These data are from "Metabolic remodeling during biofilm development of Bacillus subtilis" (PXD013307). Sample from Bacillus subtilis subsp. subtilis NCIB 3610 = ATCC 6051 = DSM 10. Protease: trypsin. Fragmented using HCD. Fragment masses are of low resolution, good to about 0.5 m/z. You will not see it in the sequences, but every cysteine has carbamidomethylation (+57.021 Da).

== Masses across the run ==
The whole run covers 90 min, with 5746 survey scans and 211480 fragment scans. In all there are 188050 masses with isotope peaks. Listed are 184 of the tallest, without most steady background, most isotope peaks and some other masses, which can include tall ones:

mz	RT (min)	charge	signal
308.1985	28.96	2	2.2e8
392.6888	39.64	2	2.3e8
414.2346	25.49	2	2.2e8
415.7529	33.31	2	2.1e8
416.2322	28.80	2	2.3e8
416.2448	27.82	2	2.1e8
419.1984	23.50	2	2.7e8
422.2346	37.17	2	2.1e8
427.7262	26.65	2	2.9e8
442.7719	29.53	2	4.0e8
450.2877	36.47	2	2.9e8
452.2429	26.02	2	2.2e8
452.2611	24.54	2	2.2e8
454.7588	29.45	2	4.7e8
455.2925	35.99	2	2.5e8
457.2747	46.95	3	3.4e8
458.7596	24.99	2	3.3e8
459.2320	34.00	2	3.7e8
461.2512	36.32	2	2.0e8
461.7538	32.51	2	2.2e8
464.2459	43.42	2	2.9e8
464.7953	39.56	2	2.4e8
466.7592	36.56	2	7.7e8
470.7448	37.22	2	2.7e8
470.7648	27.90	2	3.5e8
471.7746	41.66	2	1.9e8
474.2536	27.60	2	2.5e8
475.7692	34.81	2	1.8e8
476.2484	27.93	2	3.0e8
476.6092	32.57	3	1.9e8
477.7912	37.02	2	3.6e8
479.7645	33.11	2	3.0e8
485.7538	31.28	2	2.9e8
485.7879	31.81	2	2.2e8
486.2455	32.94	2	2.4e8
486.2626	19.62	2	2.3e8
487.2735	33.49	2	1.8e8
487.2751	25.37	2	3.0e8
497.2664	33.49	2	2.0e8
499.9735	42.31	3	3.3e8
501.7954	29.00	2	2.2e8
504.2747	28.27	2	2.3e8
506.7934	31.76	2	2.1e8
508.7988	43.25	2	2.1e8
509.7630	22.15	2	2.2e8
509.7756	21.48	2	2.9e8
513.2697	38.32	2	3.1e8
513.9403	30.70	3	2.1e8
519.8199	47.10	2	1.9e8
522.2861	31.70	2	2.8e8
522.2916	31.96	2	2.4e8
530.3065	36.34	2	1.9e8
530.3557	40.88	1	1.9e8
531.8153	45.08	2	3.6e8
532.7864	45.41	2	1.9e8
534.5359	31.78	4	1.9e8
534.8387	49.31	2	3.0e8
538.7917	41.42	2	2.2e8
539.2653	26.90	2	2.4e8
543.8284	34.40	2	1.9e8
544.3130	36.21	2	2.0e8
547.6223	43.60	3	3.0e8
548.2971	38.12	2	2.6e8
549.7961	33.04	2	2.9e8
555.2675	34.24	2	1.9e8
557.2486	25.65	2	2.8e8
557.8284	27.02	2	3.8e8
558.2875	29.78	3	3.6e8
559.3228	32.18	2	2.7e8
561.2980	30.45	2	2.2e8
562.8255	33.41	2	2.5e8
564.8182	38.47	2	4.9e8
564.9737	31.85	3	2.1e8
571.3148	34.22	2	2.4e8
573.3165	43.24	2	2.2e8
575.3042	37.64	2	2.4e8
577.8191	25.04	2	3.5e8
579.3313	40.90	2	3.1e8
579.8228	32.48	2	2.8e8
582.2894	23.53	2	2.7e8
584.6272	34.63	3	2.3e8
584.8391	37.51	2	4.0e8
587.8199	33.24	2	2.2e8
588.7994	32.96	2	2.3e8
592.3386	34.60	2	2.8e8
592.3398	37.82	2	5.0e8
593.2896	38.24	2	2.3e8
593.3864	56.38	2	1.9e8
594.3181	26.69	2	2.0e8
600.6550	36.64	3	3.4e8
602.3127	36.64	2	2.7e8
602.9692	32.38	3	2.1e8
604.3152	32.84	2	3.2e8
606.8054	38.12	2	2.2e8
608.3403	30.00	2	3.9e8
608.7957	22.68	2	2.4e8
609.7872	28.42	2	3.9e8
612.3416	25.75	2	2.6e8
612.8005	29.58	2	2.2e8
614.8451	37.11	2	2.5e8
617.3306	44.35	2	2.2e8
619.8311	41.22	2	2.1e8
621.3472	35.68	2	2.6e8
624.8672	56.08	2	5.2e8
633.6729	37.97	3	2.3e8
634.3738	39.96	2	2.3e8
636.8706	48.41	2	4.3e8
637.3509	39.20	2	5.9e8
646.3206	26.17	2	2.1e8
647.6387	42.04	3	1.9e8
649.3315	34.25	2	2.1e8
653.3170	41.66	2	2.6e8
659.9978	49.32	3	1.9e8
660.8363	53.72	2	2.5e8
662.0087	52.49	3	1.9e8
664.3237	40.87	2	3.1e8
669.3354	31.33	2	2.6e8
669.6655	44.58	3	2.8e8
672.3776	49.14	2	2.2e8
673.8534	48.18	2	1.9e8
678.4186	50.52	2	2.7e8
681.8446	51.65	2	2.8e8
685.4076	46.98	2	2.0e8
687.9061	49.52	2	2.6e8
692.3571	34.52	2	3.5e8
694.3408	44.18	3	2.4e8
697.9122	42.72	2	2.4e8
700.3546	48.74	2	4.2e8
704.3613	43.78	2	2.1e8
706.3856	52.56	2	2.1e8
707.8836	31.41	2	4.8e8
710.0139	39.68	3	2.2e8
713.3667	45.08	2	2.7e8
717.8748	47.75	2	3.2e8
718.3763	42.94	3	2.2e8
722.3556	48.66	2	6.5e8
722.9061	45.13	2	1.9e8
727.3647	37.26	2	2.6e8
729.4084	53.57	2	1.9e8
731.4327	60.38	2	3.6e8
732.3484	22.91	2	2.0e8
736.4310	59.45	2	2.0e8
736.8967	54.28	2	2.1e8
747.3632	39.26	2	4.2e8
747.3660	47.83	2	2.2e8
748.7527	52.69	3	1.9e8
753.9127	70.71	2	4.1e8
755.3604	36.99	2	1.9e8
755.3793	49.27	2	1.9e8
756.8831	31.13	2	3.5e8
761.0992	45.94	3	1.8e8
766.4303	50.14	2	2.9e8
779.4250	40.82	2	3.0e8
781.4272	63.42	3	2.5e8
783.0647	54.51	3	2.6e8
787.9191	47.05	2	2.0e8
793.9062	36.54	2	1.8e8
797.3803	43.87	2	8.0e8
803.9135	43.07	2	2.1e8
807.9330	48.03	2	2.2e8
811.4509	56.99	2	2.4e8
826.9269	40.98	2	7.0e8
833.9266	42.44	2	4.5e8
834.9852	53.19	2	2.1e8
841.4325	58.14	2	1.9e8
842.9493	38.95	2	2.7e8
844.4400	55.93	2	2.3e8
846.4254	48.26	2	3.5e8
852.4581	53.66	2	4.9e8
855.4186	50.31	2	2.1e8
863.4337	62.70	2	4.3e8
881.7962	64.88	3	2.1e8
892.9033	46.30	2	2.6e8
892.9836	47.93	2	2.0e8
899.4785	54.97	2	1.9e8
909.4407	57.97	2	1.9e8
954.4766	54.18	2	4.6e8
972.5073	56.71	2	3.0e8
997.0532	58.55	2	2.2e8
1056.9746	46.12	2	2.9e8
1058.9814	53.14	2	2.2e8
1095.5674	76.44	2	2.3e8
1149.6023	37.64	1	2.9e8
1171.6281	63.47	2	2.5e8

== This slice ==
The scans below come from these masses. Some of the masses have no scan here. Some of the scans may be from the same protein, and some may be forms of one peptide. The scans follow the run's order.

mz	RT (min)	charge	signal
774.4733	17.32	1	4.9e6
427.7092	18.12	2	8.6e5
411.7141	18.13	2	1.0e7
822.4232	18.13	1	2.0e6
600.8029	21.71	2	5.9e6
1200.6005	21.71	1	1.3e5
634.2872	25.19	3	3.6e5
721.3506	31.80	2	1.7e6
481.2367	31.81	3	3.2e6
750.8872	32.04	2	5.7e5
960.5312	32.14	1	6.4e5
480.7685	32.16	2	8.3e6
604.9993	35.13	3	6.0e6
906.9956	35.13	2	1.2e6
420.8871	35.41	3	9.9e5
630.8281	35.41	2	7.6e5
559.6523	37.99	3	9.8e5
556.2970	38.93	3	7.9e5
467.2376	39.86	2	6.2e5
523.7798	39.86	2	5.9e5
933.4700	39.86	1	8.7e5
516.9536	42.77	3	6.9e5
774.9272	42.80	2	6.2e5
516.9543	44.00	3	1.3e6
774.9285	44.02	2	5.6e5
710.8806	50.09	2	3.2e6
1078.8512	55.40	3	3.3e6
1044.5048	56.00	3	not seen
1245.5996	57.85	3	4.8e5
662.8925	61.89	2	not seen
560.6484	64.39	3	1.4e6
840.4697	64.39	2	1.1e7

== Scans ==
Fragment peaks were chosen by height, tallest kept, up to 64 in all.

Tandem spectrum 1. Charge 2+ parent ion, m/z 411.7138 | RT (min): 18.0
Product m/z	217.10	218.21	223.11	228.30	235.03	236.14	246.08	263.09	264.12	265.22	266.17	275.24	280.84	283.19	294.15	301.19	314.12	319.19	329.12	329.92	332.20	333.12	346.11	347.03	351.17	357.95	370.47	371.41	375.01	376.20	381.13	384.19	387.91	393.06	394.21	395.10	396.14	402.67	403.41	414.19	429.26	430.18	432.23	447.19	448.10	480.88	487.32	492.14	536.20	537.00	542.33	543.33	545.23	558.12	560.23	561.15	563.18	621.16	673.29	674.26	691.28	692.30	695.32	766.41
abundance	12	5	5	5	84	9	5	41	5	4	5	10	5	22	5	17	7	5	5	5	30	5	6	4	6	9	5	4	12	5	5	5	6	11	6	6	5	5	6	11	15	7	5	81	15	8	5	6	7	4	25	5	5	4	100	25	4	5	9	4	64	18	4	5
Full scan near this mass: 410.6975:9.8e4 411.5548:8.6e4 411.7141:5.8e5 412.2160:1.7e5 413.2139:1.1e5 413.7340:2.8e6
Ions assigned: {"275.24": "y_2", "332.20": "y_3", "447.19": "y_4", "560.23": "y_5", "691.28": "y_6", "263.09": "b_2", "429.26": "y_4-18", "542.33": "y_5-18", "673.29": "y_6-18", "357.95": "b_3-18", "235.03": "a_2", "448.10": "y_4 M+1", "561.15": "y_5 M+1", "692.30": "y_6 M+1"}
Peptide call: MMIDGKK
Conf.: 0.98
Source protein: Small ribosomal subunit protein uS7 (rpsG, P21469)

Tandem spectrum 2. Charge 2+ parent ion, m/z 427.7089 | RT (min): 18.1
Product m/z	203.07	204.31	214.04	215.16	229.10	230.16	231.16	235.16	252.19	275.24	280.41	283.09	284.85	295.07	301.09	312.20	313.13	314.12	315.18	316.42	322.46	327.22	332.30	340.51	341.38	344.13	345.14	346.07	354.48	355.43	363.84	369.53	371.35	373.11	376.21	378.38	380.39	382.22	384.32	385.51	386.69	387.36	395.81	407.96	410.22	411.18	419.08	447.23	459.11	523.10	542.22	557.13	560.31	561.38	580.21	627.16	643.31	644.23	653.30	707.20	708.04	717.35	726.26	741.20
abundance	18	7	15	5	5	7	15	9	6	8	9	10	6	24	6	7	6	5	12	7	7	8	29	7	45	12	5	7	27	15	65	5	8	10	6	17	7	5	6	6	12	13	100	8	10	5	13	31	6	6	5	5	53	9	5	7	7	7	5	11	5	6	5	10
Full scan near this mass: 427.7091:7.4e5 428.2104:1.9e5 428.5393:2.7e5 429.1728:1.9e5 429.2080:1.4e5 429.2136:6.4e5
Against scan 1, this peptide measures about 31.99 Da heavier. The peaks in common include that scan's y_2, y_3, y_4 and y_5. Shifted by that mass: that scan's b_2 to 295.07.
Ions assigned: {"275.24": "y_2", "332.30": "y_3", "447.23": "y_4", "560.31": "y_5", "707.20": "y_6", "295.07": "b_2", "523.10": "b_4", "580.21": "b_5", "315.18": "y_3-17", "542.22": "y_5-18", "561.38": "y_5 M+1", "708.04": "y_6 M+1"}
Peptide call: M(+15.99)M(+15.99)IDGKK
Conf.: 0.99
Source protein: Small ribosomal subunit protein uS7 (rpsG, P21469)

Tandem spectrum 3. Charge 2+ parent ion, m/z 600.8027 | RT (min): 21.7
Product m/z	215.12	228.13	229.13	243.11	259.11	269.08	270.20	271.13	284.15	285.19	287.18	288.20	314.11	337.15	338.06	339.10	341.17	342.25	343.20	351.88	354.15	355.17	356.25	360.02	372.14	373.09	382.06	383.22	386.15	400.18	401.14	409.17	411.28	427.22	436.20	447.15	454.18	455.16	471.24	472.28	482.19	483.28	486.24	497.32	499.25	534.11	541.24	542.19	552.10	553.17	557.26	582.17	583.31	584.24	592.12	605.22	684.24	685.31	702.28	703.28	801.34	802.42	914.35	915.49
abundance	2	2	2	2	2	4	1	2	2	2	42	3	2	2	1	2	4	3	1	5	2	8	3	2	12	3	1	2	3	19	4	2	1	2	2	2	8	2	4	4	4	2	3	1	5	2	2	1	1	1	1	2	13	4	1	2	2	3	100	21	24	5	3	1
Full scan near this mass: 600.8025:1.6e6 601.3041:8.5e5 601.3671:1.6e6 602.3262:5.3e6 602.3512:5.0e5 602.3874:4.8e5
Ions assigned: {"360.02": "y_3", "605.22": "y_6", "702.28": "y_7", "801.34": "y_8", "287.18": "b_3", "400.18": "b_4", "499.25": "b_5", "684.24": "y_7-18", "685.31": "y_7-17", "269.08": "b_3-18", "383.22": "b_4-17", "482.19": "b_5-17", "259.11": "a_3", "372.14": "a_4", "471.24": "a_5", "483.28": "b_5-17 M+1", "703.28": "y_7 M+1", "802.42": "y_8 M+1"}
Peptide call: DGNIVPASSGQR
Conf.: 0.99
Source protein: Uncharacterized ABC transporter ATP-binding protein YknY (yknY, O31711)

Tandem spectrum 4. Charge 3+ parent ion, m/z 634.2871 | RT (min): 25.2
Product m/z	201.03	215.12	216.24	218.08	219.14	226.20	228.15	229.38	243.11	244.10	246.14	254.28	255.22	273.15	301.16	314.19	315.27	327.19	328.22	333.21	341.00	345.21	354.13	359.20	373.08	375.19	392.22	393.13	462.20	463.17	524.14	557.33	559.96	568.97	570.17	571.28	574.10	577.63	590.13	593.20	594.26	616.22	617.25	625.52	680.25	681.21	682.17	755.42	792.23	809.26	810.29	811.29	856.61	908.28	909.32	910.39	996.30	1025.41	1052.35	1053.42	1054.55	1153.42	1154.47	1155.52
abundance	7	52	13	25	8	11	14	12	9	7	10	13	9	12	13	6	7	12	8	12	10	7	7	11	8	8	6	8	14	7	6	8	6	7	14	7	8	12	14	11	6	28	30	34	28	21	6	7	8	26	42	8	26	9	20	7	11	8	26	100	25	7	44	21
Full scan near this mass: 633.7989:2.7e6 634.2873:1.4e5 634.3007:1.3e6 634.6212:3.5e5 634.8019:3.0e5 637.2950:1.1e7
Ions assigned: no assignments
Peptide call: none found

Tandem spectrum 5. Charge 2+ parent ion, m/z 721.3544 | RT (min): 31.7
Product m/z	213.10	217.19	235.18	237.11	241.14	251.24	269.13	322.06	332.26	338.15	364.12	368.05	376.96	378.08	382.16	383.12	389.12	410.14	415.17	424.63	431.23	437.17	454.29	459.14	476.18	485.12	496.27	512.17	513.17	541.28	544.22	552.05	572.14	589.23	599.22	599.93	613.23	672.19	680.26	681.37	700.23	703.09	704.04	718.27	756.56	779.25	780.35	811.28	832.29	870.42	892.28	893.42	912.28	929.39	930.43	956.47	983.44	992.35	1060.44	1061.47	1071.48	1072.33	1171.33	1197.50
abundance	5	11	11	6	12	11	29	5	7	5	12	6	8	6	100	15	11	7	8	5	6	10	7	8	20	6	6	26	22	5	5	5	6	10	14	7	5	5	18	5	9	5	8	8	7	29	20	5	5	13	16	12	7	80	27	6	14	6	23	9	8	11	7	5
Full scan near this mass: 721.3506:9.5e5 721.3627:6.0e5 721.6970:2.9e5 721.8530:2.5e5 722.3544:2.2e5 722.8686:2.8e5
Ions assigned: {"332.26": "y_3", "389.12": "y_4", "476.18": "y_5", "589.23": "y_6", "718.27": "y_7", "832.29": "y_8", "929.39": "y_9", "1060.44": "y_10", "1197.50": "y_11", "599.22": "y_11(2+)", "382.16": "b_3", "513.17": "b_4", "459.14": "y_5-17", "700.23": "y_7-18", "364.12": "b_3-18", "217.19": "a_2", "485.12": "a_4", "383.12": "b_3 M+1", "930.43": "y_9 M+1", "1061.47": "y_10 M+1"}
Peptide call: MLHMPNELSGGQK
Conf.: 0.99
Source protein: Uncharacterized ABC transporter ATP-binding protein YknY (yknY, O31711)

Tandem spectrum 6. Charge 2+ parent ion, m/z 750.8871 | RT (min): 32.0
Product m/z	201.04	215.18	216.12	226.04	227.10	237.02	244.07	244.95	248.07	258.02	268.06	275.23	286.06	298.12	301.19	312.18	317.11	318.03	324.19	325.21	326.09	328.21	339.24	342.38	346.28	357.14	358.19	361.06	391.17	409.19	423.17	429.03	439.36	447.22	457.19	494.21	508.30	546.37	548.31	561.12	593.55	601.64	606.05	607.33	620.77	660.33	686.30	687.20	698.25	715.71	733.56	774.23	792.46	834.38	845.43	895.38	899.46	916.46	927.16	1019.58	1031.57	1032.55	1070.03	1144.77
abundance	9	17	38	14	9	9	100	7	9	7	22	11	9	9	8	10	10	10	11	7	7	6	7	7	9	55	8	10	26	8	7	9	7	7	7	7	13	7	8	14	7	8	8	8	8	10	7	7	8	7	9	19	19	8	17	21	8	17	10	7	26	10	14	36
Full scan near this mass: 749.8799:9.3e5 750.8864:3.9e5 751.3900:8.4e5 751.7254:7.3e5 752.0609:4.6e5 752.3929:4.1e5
Ions assigned: {"317.11": "y_3", "546.37": "y_6", "660.33": "y_7", "845.43": "y_9", "423.17": "y_9(2+)", "916.46": "y_10", "1031.57": "y_11", "1144.77": "y_12", "244.07": "b_2", "357.14": "b_3", "899.46": "y_10-17", "226.04": "b_2-18", "339.24": "b_3-18", "216.12": "a_2", "358.19": "b_3 M+1", "1032.55": "y_11 M+1"}
Peptide call: NEILDAANNTGAAVK
Conf.: 0.99
Source protein: Small ribosomal subunit protein uS7 (rpsG, P21469)

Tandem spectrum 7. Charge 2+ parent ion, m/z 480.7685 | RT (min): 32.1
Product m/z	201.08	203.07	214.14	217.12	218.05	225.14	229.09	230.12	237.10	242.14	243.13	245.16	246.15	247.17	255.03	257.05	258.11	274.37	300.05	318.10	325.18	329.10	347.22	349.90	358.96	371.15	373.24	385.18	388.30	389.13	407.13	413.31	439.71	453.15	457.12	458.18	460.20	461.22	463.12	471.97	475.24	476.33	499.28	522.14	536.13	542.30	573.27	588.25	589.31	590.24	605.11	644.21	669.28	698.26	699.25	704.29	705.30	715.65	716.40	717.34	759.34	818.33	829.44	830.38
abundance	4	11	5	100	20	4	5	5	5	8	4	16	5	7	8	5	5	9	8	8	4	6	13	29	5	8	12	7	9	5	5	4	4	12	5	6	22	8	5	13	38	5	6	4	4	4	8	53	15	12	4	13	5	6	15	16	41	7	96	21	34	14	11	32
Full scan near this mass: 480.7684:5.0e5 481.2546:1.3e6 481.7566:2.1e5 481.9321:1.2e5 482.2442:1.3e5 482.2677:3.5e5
Ions assigned: {"274.37": "y_2", "388.30": "y_3", "475.24": "y_4", "588.25": "y_5", "716.40": "y_6", "829.44": "y_7", "245.16": "b_2", "373.24": "b_3", "573.27": "b_5", "349.90": "y_6-18(2+)", "669.28": "b_6-18", "217.12": "a_2", "471.97": "parent-18(2+)", "476.33": "y_4 M+1", "589.31": "y_5 M+1", "717.34": "y_6 M+1"}
Peptide call: MIQLSNVR
Conf.: 0.99
Source protein: Uncharacterized ABC transporter ATP-binding protein YknY (yknY, O31711)

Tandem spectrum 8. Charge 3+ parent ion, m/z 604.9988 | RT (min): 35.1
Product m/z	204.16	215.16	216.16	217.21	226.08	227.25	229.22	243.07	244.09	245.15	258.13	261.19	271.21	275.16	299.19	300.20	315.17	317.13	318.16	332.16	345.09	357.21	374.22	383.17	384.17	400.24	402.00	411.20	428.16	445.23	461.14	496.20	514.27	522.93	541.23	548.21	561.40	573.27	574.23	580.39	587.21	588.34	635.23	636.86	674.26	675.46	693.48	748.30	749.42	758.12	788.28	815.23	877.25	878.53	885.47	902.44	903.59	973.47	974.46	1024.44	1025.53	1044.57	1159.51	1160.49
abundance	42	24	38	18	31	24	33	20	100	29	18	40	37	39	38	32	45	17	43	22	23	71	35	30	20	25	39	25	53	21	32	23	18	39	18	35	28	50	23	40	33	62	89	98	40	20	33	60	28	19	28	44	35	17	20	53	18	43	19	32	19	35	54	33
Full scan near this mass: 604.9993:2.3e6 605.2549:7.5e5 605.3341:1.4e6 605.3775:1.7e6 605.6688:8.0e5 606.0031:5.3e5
Ions assigned: {"275.16": "y_2", "374.22": "y_3", "445.23": "y_4", "573.27": "y_6", "674.26": "y_7", "788.28": "y_8", "902.44": "y_9", "973.47": "y_10", "1044.57": "y_11", "522.93": "y_11(2+)", "1159.51": "y_12", "580.39": "y_12(2+)", "636.86": "y_13(2+)", "693.48": "y_14(2+)", "758.12": "y_15(2+)", "815.23": "y_16(2+)", "299.19": "b_3", "428.16": "b_4", "541.23": "b_5", "258.13": "y_2-17", "885.47": "y_9-17", "411.20": "b_4-17", "514.27": "y_11-17(2+) or y_11-18(2+)", "561.40": "b_11-18(2+) or y_17-18(3+)", "574.23": "y_6 M+1", "903.59": "y_9 M+1", "974.46": "y_10 M+1", "1160.49": "y_12 M+1"}
Peptide call: LANEILDAANNTGAAVKK
Conf.: 0.99
Source protein: Small ribosomal subunit protein uS7 (rpsG, P21469)

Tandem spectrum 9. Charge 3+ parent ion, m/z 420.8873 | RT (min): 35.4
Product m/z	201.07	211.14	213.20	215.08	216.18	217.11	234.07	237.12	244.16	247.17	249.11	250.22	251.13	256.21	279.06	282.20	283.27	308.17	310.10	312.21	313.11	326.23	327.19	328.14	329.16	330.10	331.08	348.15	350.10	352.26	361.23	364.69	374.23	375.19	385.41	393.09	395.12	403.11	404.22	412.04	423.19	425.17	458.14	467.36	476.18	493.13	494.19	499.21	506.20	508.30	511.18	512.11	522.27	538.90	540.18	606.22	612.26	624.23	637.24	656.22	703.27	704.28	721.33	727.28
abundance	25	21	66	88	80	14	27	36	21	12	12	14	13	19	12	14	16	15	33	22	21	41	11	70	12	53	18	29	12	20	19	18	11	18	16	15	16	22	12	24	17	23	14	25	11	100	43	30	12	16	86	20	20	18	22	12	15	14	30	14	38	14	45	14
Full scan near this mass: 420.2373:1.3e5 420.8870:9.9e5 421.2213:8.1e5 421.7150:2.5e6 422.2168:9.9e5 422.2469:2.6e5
Ions assigned: {"234.07": "y_2", "348.15": "y_3", "511.18": "y_4", "624.23": "y_5", "721.33": "y_6", "361.23": "y_6(2+)", "467.36": "y_8(2+)", "215.08": "b_2", "328.14": "b_3", "425.17": "b_4", "540.18": "b_5", "637.24": "b_6", "310.10": "b_3-18 or b_6-18(2+)", "512.11": "y_4 M+1"}
Peptide call: DVLPDPIYNSK
Conf.: 0.99
Source protein: Small ribosomal subunit protein uS7 (rpsG, P21469)

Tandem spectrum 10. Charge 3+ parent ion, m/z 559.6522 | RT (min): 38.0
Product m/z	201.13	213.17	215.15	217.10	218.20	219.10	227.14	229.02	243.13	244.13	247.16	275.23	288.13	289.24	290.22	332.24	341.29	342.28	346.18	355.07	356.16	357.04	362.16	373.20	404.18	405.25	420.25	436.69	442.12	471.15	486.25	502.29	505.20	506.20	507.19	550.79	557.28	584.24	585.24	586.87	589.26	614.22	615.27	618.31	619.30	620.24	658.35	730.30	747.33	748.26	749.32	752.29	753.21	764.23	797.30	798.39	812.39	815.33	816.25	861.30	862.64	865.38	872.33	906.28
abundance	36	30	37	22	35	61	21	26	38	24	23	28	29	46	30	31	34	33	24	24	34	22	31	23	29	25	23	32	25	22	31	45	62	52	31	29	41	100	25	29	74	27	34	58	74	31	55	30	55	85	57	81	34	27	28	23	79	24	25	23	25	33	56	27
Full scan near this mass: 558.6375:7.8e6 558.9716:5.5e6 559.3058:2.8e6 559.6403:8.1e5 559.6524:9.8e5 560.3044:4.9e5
Ions assigned: {"275.23": "y_2", "332.24": "y_3", "502.29": "y_5", "589.26": "y_6", "752.29": "y_7", "865.38": "y_8", "243.13": "b_2", "471.15": "b_4", "584.24": "b_5", "341.29": "b_6(2+)", "812.39": "b_7", "215.15": "a_2", "585.24": "b_5 M+1", "753.21": "y_7 M+1"}
Peptide call: KNVELPMIYSGIGKK
Conf.: 0.99
Source protein: Uncharacterized ABC transporter ATP-binding protein YknY (yknY, O31711)

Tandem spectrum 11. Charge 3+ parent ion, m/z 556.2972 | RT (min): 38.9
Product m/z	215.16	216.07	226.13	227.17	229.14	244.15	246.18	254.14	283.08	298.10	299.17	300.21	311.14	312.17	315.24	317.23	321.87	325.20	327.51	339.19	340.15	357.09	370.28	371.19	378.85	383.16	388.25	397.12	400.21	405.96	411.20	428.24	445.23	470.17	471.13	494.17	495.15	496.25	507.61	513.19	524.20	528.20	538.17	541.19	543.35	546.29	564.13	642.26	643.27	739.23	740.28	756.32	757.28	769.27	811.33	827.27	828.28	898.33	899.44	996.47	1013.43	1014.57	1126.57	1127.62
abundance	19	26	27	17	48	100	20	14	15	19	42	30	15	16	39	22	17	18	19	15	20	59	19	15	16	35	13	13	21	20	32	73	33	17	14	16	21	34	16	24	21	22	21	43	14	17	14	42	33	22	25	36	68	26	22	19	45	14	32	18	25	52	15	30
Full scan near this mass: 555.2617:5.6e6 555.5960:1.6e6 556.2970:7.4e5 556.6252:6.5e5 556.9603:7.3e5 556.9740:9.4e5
Compared with scan 8, this peptide measures about 146.10 Da lighter. Recurring here: that scan's b_4 and b_5. Shifted by that mass: that scan's y_7 to 528.20 (y_6 here), y_8 to 642.26 (y_7 here), y_9 to 756.32 (y_8 here), y_10 to 827.27 (y_9 here), y_11 to 898.33 (y_10 here).
Ions assigned: {"246.18": "y_2", "317.23": "y_3", "388.25": "y_4", "445.23": "y_5", "528.20": "y_6", "642.26": "y_7", "756.32": "y_8", "378.85": "y_8(2+)", "827.27": "y_9", "898.33": "y_10", "1013.43": "y_11", "1126.57": "y_12", "428.24": "b_4", "541.19": "b_5", "769.27": "b_7", "524.20": "b_5-17", "299.17": "b_3 or y_3-18", "513.19": "b_10(2+) or a_5"}
Peptide call: LANEILDAANNT(-18.01)GAAVK
Conf.: 0.85
Source protein: Small ribosomal subunit protein uS7 (rpsG, P21469)

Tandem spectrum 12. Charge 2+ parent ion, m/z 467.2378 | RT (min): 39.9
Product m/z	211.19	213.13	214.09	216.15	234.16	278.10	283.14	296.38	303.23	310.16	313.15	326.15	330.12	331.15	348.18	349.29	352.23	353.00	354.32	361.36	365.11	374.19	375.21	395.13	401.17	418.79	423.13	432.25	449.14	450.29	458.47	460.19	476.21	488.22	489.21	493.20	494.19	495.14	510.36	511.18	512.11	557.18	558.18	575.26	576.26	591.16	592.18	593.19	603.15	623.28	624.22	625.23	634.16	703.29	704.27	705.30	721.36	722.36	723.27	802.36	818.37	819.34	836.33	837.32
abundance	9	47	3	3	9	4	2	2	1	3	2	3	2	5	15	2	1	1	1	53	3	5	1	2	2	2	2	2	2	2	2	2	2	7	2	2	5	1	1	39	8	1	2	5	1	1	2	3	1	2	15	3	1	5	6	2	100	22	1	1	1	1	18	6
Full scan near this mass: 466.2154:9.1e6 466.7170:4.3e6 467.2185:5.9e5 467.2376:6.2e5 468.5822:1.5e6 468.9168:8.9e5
Compared with scan 9, this peptide measures about 327.18 Da lighter. The peaks in common include that scan's y_2, y_3, y_4, y_5, y_6 and y_6(2+). Shifted by that mass: scan 9's b_5 to 213.13 (b_2 here), b_6 to 310.16 (b_3 here).
Ions assigned: {"234.16": "y_2", "348.18": "y_3", "511.18": "y_4", "624.22": "y_5", "721.36": "y_6", "361.36": "y_6(2+)", "836.33": "y_7", "418.79": "y_7(2+)", "213.13": "b_2", "310.16": "b_3", "423.13": "b_4", "216.15": "y_2-18", "331.15": "y_3-17", "493.20": "y_4-18", "494.19": "y_4-17", "703.29": "y_6-18", "704.27": "y_6-17", "495.14": "y_4-17 M+1", "512.11": "y_4 M+1", "625.23": "y_5 M+1", "705.30": "y_6-17 M+1", "722.36": "y_6 M+1", "837.32": "y_7 M+1"}
Peptide call: PDPIYNSK
Conf.: 0.99
Source protein: Small ribosomal subunit protein uS7 (rpsG, P21469)

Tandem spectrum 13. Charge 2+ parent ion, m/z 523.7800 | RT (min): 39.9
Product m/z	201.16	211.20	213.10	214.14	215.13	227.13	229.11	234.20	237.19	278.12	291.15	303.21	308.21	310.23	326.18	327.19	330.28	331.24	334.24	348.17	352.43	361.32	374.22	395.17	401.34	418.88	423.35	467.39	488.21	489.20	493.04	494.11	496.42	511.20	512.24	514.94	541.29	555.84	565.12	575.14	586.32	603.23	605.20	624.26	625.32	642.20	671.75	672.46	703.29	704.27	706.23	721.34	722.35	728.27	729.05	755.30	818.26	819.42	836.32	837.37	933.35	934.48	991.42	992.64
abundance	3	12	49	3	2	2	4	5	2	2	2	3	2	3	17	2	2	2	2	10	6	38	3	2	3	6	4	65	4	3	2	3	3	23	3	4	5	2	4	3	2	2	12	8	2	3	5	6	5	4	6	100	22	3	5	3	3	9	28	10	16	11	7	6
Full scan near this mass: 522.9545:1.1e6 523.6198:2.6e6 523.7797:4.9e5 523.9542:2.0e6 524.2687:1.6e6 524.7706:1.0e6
Against scan 12, this peptide measures about 113.08 Da heavier. The two peak together, so the shorter may have broken off the longer in the ion source. Shared peaks include that scan's y_2, y_3, y_4, y_5, y_6, y_6(2+) and y_7. Moved by the same mass: scan 12's b_2 to 326.18 (b_3 here), b_3 to 423.35 (b_4 here).
Ions assigned: {"234.20": "y_2", "348.17": "y_3", "511.20": "y_4", "624.26": "y_5", "721.34": "y_6", "361.32": "y_6(2+)", "836.32": "y_7", "933.35": "y_8", "467.39": "y_8(2+)", "211.20": "b_2", "326.18": "b_3", "423.35": "b_4", "494.11": "y_4-17", "703.29": "y_6-18", "819.42": "y_7-17", "308.21": "b_3-18", "512.24": "y_4 M+1", "625.32": "y_5 M+1", "722.35": "y_6 M+1", "837.37": "y_7 M+1", "934.48": "y_8 M+1"}
Peptide call: LPDPIYNSK
Conf.: 0.99
Source protein: Small ribosomal subunit protein uS7 (rpsG, P21469)

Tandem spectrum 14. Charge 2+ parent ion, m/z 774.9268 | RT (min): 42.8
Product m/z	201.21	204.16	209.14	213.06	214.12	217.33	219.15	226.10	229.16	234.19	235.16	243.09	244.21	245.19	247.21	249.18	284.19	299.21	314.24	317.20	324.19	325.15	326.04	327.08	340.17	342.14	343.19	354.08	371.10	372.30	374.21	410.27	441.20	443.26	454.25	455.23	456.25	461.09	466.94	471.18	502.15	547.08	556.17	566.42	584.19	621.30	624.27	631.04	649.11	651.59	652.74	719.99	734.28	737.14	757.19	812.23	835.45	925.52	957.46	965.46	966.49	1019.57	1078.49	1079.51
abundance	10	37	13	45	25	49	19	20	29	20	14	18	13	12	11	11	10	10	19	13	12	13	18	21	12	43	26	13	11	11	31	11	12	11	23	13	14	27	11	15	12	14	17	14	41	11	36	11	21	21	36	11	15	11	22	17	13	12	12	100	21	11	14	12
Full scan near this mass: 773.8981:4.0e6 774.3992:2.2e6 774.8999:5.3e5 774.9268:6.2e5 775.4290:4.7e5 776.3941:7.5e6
Against scan 10, the neutral mass is about 128.10 Da lighter. Recurring here: that scan's b_2, b_4 and b_5. Moved by the same mass: that scan's y_3 to 204.16 (y_2 here), y_5 to 374.21 (y_4 here), y_6 to 461.09 (y_5 here), y_7 to 624.27 (y_6 here).
Ions assigned: {"204.16": "y_2", "317.20": "y_3", "374.21": "y_4", "461.09": "y_5", "624.27": "y_6", "965.46": "y_9", "1078.49": "y_10", "243.09": "b_2", "342.14": "b_3", "471.18": "b_4", "584.19": "b_5", "925.52": "b_8", "226.10": "b_2-17", "324.19": "b_3-18", "325.15": "b_3-17", "314.24": "a_3", "443.26": "a_4 or y_5-18", "966.49": "y_9 M+1", "1079.51": "y_10 M+1"}
Peptide call: KNVELPMIYSGIGK
Conf.: 0.99
Source protein: Uncharacterized ABC transporter ATP-binding protein YknY (yknY, O31711)

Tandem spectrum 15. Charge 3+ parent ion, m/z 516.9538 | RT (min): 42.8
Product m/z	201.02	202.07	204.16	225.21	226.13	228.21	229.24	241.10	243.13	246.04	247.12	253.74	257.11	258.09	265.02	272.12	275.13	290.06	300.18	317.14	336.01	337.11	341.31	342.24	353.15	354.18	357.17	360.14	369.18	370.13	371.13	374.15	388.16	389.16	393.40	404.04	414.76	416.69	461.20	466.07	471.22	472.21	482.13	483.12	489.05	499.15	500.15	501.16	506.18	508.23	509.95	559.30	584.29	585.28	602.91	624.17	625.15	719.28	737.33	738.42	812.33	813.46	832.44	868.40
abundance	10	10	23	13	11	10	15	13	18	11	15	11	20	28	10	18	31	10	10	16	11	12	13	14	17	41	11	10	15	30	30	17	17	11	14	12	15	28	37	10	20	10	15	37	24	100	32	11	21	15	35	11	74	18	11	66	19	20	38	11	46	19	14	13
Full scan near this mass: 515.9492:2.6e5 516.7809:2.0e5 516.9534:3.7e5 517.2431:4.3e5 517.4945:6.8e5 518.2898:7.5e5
Same neutral mass as scan 14, in a different charge state and at about the same time. Shared peaks include that scan's b_3, b_4, b_5, y_2, y_3, y_4, y_5 and y_6.
Ions assigned: {"204.16": "y_2", "317.14": "y_3", "374.15": "y_4", "461.20": "y_5", "624.17": "y_6", "737.33": "y_7", "369.18": "y_7(2+)", "868.40": "y_8", "483.12": "y_9(2+)", "243.13": "b_2", "342.24": "b_3", "471.22": "b_4", "584.29": "b_5", "341.31": "b_6(2+)", "812.33": "b_7", "300.18": "y_3-17", "357.17": "y_4-17", "585.28": "b_5 M+1", "625.15": "y_6 M+1", "738.42": "y_7 M+1", "813.46": "b_7 M+1"}
Peptide call: KNVELPMIYSGIGK
Conf.: 0.99
Source protein: Uncharacterized ABC transporter ATP-binding protein YknY (yknY, O31711)

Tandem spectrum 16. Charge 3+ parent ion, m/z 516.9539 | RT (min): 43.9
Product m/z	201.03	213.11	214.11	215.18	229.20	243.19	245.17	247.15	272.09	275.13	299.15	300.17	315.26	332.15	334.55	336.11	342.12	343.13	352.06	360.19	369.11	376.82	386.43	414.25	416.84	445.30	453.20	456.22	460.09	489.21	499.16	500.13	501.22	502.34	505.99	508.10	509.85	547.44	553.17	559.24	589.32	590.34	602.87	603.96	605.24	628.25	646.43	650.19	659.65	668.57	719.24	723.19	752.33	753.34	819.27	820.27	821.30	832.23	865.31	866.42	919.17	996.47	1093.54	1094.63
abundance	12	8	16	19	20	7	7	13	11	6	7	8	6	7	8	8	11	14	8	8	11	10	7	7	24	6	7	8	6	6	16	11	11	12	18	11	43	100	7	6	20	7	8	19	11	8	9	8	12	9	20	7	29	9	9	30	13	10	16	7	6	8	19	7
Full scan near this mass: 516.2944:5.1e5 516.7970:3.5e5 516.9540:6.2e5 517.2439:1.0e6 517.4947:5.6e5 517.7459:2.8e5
Against scan 10, the neutral mass is about 128.09 Da lighter. The peaks in common include that scan's y_2, y_3, y_5, y_6 and y_7. Moved by the same mass: scan 10's b_4 to 343.13 (b_3 here), b_5 to 456.22 (b_4 here).
Ions assigned: {"275.13": "y_2", "332.15": "y_3", "445.30": "y_4", "502.34": "y_5", "589.32": "y_6", "752.33": "y_7", "376.82": "y_7(2+)", "996.47": "y_9", "499.16": "y_9(2+)", "1093.54": "y_10", "547.44": "y_10(2+)", "603.96": "y_11(2+)", "668.57": "y_12(2+)", "214.11": "b_2", "343.13": "b_3", "456.22": "b_4", "553.17": "b_5", "590.34": "y_6 M+1", "753.34": "y_7 M+1", "1094.63": "y_10 M+1"}
Peptide call: NVELPMIYSGIGKK
Conf.: 0.99
Source protein: Uncharacterized ABC transporter ATP-binding protein YknY (yknY, O31711)

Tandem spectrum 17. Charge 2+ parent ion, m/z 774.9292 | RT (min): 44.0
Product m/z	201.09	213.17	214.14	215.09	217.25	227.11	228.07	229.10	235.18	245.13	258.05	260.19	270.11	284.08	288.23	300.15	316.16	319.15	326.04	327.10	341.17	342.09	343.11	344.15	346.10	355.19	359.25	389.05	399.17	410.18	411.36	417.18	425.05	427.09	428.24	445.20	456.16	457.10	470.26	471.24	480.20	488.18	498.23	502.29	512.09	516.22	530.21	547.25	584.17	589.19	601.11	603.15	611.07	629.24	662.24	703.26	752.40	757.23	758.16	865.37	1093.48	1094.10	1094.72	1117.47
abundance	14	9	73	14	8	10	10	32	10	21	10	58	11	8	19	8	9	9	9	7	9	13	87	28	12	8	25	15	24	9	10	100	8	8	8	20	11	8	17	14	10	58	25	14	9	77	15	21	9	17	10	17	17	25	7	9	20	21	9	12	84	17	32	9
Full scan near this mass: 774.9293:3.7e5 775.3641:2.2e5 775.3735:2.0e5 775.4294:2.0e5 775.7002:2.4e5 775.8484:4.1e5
The same neutral mass as scan 16, at another charge and at about the same time. The peaks in common include that scan's b_3, b_4, y_4, y_5, y_6, y_7, y_10 and y_10(2+).
Ions assigned: {"445.20": "y_4", "502.29": "y_5", "589.19": "y_6", "752.40": "y_7", "865.37": "y_8", "1093.48": "y_10", "547.25": "y_10(2+)", "214.14": "b_2", "343.11": "b_3", "456.16": "b_4", "258.05": "y_2-17", "427.09": "y_4-18", "326.04": "b_3-17", "428.24": "a_4 or y_4-17"}
Peptide call: NVELPMIYSGIGKK
Conf.: 0.99
Source protein: Uncharacterized ABC transporter ATP-binding protein YknY (yknY, O31711)

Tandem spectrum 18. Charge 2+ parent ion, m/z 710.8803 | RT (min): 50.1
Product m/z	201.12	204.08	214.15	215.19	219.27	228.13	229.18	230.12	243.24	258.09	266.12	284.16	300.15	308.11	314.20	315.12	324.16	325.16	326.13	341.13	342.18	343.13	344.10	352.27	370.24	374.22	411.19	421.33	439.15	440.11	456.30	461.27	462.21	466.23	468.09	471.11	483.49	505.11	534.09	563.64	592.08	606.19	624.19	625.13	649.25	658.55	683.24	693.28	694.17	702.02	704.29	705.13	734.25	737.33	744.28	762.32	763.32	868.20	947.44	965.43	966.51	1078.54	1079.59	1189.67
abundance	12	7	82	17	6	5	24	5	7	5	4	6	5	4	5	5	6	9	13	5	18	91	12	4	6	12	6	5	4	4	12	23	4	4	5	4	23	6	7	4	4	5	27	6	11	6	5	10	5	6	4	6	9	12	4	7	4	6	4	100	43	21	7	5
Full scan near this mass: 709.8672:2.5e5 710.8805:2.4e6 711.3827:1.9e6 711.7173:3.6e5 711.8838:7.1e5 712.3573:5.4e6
Relative to scan 14, the neutral mass is about 128.09 Da lighter. The peaks in common include that scan's y_2, y_4, y_5, y_6, y_9 and y_10. Shifted by that mass: that scan's b_3 to 214.15 (b_2 here), b_4 to 343.13 (b_3 here), b_5 to 456.30 (b_4 here).
Ions assigned: {"204.08": "y_2", "374.22": "y_4", "461.27": "y_5", "624.19": "y_6", "737.33": "y_7", "965.43": "y_9", "483.49": "y_9(2+)", "1078.54": "y_10", "214.15": "b_2", "343.13": "b_3", "456.30": "b_4", "300.15": "y_3-17", "606.19": "y_6-18", "947.44": "y_9-18", "325.16": "b_3-18", "326.13": "b_3-17", "439.15": "b_4-17", "702.02": "parent-18(2+)", "462.21": "y_5 M+1", "625.13": "y_6 M+1", "966.51": "y_9 M+1", "1079.59": "y_10 M+1"}
Peptide call: NVELPMIYSGIGK
Conf.: 0.99
Source protein: Uncharacterized ABC transporter ATP-binding protein YknY (yknY, O31711)

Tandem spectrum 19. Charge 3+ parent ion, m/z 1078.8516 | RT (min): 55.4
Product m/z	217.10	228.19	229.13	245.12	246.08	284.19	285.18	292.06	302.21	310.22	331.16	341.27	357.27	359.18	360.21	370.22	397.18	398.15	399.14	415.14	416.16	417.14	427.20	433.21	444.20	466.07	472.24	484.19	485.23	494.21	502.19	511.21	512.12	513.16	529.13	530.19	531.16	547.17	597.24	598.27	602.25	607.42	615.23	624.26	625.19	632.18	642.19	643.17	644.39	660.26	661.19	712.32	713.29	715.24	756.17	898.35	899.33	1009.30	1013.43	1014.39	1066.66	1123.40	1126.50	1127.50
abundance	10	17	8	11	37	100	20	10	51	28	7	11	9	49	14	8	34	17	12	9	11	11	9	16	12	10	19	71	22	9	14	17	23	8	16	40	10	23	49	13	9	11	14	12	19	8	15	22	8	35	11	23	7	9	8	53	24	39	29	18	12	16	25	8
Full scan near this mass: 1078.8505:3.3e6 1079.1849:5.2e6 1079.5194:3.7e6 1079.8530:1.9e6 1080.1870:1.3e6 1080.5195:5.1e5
Ions assigned: {"310.22": "y_2", "397.18": "y_3", "484.19": "y_4", "597.24": "y_5", "712.32": "y_6", "898.35": "y_8", "1013.43": "y_9", "1126.50": "y_10", "1009.30": "y_18(2+)", "1066.66": "y_19(2+)", "302.21": "b_3", "433.21": "b_4", "547.17": "b_5", "660.26": "b_6", "331.16": "b_6(2+)", "284.19": "b_3-18", "415.14": "b_4-18", "530.19": "b_5-17", "485.23": "y_4 M+1", "531.16": "b_5-17 M+1", "598.27": "y_5 M+1", "661.19": "b_6 M+1", "713.29": "y_6 M+1", "899.33": "y_8 M+1", "1014.39": "y_9 M+1", "1127.50": "y_10 M+1"}
Peptide call: STIMNIIGCLDRPTSGTYQLDGEDISSYK
Conf.: 0.98
Source protein: Uncharacterized ABC transporter ATP-binding protein YknY (yknY, O31711)

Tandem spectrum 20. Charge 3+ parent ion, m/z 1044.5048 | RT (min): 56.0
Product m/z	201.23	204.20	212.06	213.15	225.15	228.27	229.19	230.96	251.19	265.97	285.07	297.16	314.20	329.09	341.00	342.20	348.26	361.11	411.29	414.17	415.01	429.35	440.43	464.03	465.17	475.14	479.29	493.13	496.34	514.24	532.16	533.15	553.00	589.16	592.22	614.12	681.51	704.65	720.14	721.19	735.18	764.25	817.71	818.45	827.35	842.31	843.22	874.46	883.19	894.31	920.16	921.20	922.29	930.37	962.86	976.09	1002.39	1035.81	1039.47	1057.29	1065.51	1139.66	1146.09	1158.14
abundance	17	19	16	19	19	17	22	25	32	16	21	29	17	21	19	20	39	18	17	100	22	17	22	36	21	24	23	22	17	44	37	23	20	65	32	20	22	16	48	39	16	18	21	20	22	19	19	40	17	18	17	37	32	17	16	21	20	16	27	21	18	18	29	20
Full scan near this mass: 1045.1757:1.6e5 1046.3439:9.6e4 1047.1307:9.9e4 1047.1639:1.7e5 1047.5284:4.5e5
Ions assigned: {"348.26": "y_4", "532.16": "y_6", "589.16": "y_7", "720.14": "y_8", "764.25": "y_22(3+)", "230.96": "b_2", "493.13": "b_4", "592.22": "b_5", "842.31": "b_7", "818.45": "b_14(2+)", "1002.39": "y_11-17", "475.14": "b_4-18"}
Peptide call: ETFDVLHSIDLDIHQGEYVSIMGPSGSGK
Conf.: 0.99
Source protein: Uncharacterized ABC transporter ATP-binding protein YknY (yknY, O31711)

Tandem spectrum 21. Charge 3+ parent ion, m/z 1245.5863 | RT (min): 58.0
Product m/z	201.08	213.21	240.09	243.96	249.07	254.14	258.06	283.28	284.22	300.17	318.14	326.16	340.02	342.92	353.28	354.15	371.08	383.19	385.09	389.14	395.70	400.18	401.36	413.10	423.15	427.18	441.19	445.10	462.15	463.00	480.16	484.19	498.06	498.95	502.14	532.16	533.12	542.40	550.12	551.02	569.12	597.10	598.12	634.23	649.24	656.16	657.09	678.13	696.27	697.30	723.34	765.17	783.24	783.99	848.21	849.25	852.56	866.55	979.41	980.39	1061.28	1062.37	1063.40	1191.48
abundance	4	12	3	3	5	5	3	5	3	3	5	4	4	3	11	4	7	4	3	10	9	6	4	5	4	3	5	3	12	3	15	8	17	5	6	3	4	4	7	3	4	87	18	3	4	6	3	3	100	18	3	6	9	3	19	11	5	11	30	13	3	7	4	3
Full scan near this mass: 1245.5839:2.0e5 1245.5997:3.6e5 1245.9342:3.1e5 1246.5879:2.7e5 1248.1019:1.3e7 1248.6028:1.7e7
Ions assigned: {"1062.37": "y_9", "1191.48": "y_10", "318.14": "b_3", "389.14": "b_4", "502.14": "b_5", "533.12": "y_4-18", "371.08": "b_4-18", "484.19": "b_5-18", "848.21": "a_8", "1063.40": "y_9 M+1"}
Peptide call: TSEAIMDQFTALNAEGTTIVLVTHEPEVADCTN(+0.98)R
Conf.: 0.35
Next best: TSEAIMDQFTALNAEGTTIVLVTHEPEVADCTNR(+0.98) [0.15]
Source protein: Uncharacterized ABC transporter ATP-binding protein YknY (yknY, O31711), if the peptide is right

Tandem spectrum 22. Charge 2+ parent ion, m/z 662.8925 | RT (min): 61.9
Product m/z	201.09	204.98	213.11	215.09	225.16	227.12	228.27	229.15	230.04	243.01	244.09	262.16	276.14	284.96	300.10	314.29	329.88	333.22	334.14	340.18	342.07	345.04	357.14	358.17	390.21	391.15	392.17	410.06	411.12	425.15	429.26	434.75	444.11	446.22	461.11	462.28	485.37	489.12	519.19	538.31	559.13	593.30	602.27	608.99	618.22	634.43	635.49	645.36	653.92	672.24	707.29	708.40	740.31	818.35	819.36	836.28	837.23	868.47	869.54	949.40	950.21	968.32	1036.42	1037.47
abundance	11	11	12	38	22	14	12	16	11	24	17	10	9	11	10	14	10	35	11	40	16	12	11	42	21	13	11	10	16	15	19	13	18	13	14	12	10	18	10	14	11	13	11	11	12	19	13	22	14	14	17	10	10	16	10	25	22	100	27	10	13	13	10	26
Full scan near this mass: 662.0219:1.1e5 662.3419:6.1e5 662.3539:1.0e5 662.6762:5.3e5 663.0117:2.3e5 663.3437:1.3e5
Ions assigned: {"444.11": "y_4", "559.13": "y_5", "672.24": "y_6", "868.47": "y_8", "434.75": "y_8(2+)", "243.01": "b_2", "358.17": "b_3", "225.16": "b_2-18", "340.18": "b_3-18", "215.09": "a_2", "653.92": "parent-18(2+)", "869.54": "y_8 M+1"}
Peptide call: ELDVPVIDLLAK
Conf.: 0.98
Source protein: Rhamnogalacturonan acetylesterase RhgT (rhgT, O31523)

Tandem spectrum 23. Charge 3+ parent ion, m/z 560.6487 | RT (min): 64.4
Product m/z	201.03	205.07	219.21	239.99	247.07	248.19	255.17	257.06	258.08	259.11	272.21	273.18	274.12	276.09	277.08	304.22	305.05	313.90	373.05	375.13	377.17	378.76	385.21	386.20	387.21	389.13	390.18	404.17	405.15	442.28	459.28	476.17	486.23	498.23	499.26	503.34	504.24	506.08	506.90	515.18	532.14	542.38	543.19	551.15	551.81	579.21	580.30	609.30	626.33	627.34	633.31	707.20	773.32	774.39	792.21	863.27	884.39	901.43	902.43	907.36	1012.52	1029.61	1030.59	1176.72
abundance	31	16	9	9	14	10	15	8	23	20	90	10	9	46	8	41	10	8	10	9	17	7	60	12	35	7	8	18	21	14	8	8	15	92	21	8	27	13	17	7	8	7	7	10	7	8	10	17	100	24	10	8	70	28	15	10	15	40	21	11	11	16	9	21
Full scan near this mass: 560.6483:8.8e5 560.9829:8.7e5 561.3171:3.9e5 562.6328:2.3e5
Ions assigned: {"272.21": "y_2", "385.21": "y_3", "498.23": "y_4", "626.33": "y_5", "773.32": "y_6", "901.43": "y_7", "1029.61": "y_8", "515.18": "y_8(2+)", "1176.72": "y_9", "201.03": "b_2", "258.08": "b_3", "405.15": "b_4", "504.24": "b_5", "390.18": "b_7(2+)", "907.36": "b_8", "609.30": "y_5-17", "884.39": "y_7-17", "1012.52": "y_8-17", "239.99": "b_3-18", "486.23": "b_5-18", "633.31": "b_6-18", "377.17": "a_4", "387.21": "y_6(2+) or b_4-18", "386.20": "y_3 M+1", "499.26": "y_4 M+1", "627.34": "y_5 M+1", "774.39": "y_6 M+1", "902.43": "y_7 M+1", "1030.59": "y_8 M+1"}
Peptide call: SIGFVFQQFQLLPR
Conf.: 0.99
Source protein: Uncharacterized ABC transporter ATP-binding protein YknY (yknY, O31711)

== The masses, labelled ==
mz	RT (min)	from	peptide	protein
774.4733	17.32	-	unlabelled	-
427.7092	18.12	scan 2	M(+15.99)M(+15.99)IDGKK	rpsG
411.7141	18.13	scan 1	MMIDGKK	rpsG
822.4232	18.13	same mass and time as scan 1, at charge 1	MMIDGKK	rpsG
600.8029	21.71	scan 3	DGNIVPASSGQR	yknY
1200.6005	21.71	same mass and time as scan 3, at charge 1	DGNIVPASSGQR	yknY
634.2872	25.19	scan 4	unlabelled	-
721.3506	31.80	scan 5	MLHMPNELSGGQK	yknY
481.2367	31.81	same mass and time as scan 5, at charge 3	MLHMPNELSGGQK	yknY
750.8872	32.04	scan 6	NEILDAANNTGAAVK	rpsG
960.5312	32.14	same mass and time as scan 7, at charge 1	MIQLSNVR	yknY
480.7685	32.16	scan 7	MIQLSNVR	yknY
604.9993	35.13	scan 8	LANEILDAANNTGAAVKK	rpsG
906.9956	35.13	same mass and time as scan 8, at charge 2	LANEILDAANNTGAAVKK	rpsG
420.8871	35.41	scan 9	DVLPDPIYNSK	rpsG
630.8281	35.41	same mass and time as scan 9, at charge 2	DVLPDPIYNSK	rpsG
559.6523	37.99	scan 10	KNVELPMIYSGIGKK	yknY
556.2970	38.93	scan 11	LANEILDAANNT(-18.01)GAAVK	rpsG
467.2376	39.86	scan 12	PDPIYNSK	rpsG
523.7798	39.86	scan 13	LPDPIYNSK	rpsG
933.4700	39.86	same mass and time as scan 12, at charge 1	PDPIYNSK	rpsG
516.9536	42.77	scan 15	KNVELPMIYSGIGK	yknY
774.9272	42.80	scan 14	KNVELPMIYSGIGK	yknY
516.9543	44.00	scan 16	NVELPMIYSGIGKK	yknY
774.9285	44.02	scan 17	NVELPMIYSGIGKK	yknY
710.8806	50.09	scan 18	NVELPMIYSGIGK	yknY
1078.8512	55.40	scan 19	STIMNIIGCLDRPTSGTYQLDGEDISSYK	yknY
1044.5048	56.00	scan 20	ETFDVLHSIDLDIHQGEYVSIMGPSGSGK	yknY
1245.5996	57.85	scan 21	TSEAIMDQFTALNAEGTTIVLVTHEPEVADCTN(+0.98)R (only a guess)	yknY, if the peptide is right
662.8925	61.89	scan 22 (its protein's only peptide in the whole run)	ELDVPVIDLLAK	rhgT (rests on one peptide)
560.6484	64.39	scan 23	SIGFVFQQFQLLPR	yknY
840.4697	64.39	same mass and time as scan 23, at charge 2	SIGFVFQQFQLLPR	yknY

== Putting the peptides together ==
- Scans 1, 2, 6, 8, 9, 11, 12 and 13: 7 peptides of Small ribosomal subunit protein uS7 (rpsG, P21469). These scans cover residues 11-21, 30-36 and 120-137 of its 156 residues.
- Scans 3, 5, 7, 10, 14, 15, 16, 17, 18, 19, 20 and 23: 10 peptides of Uncharacterized ABC transporter ATP-binding protein YknY (yknY, O31711). These scans cover residues 1-8, 16-73, 84-97, 102-116, 135-147 and 215-226 of its 230 residues. Scan 21 may belong here too.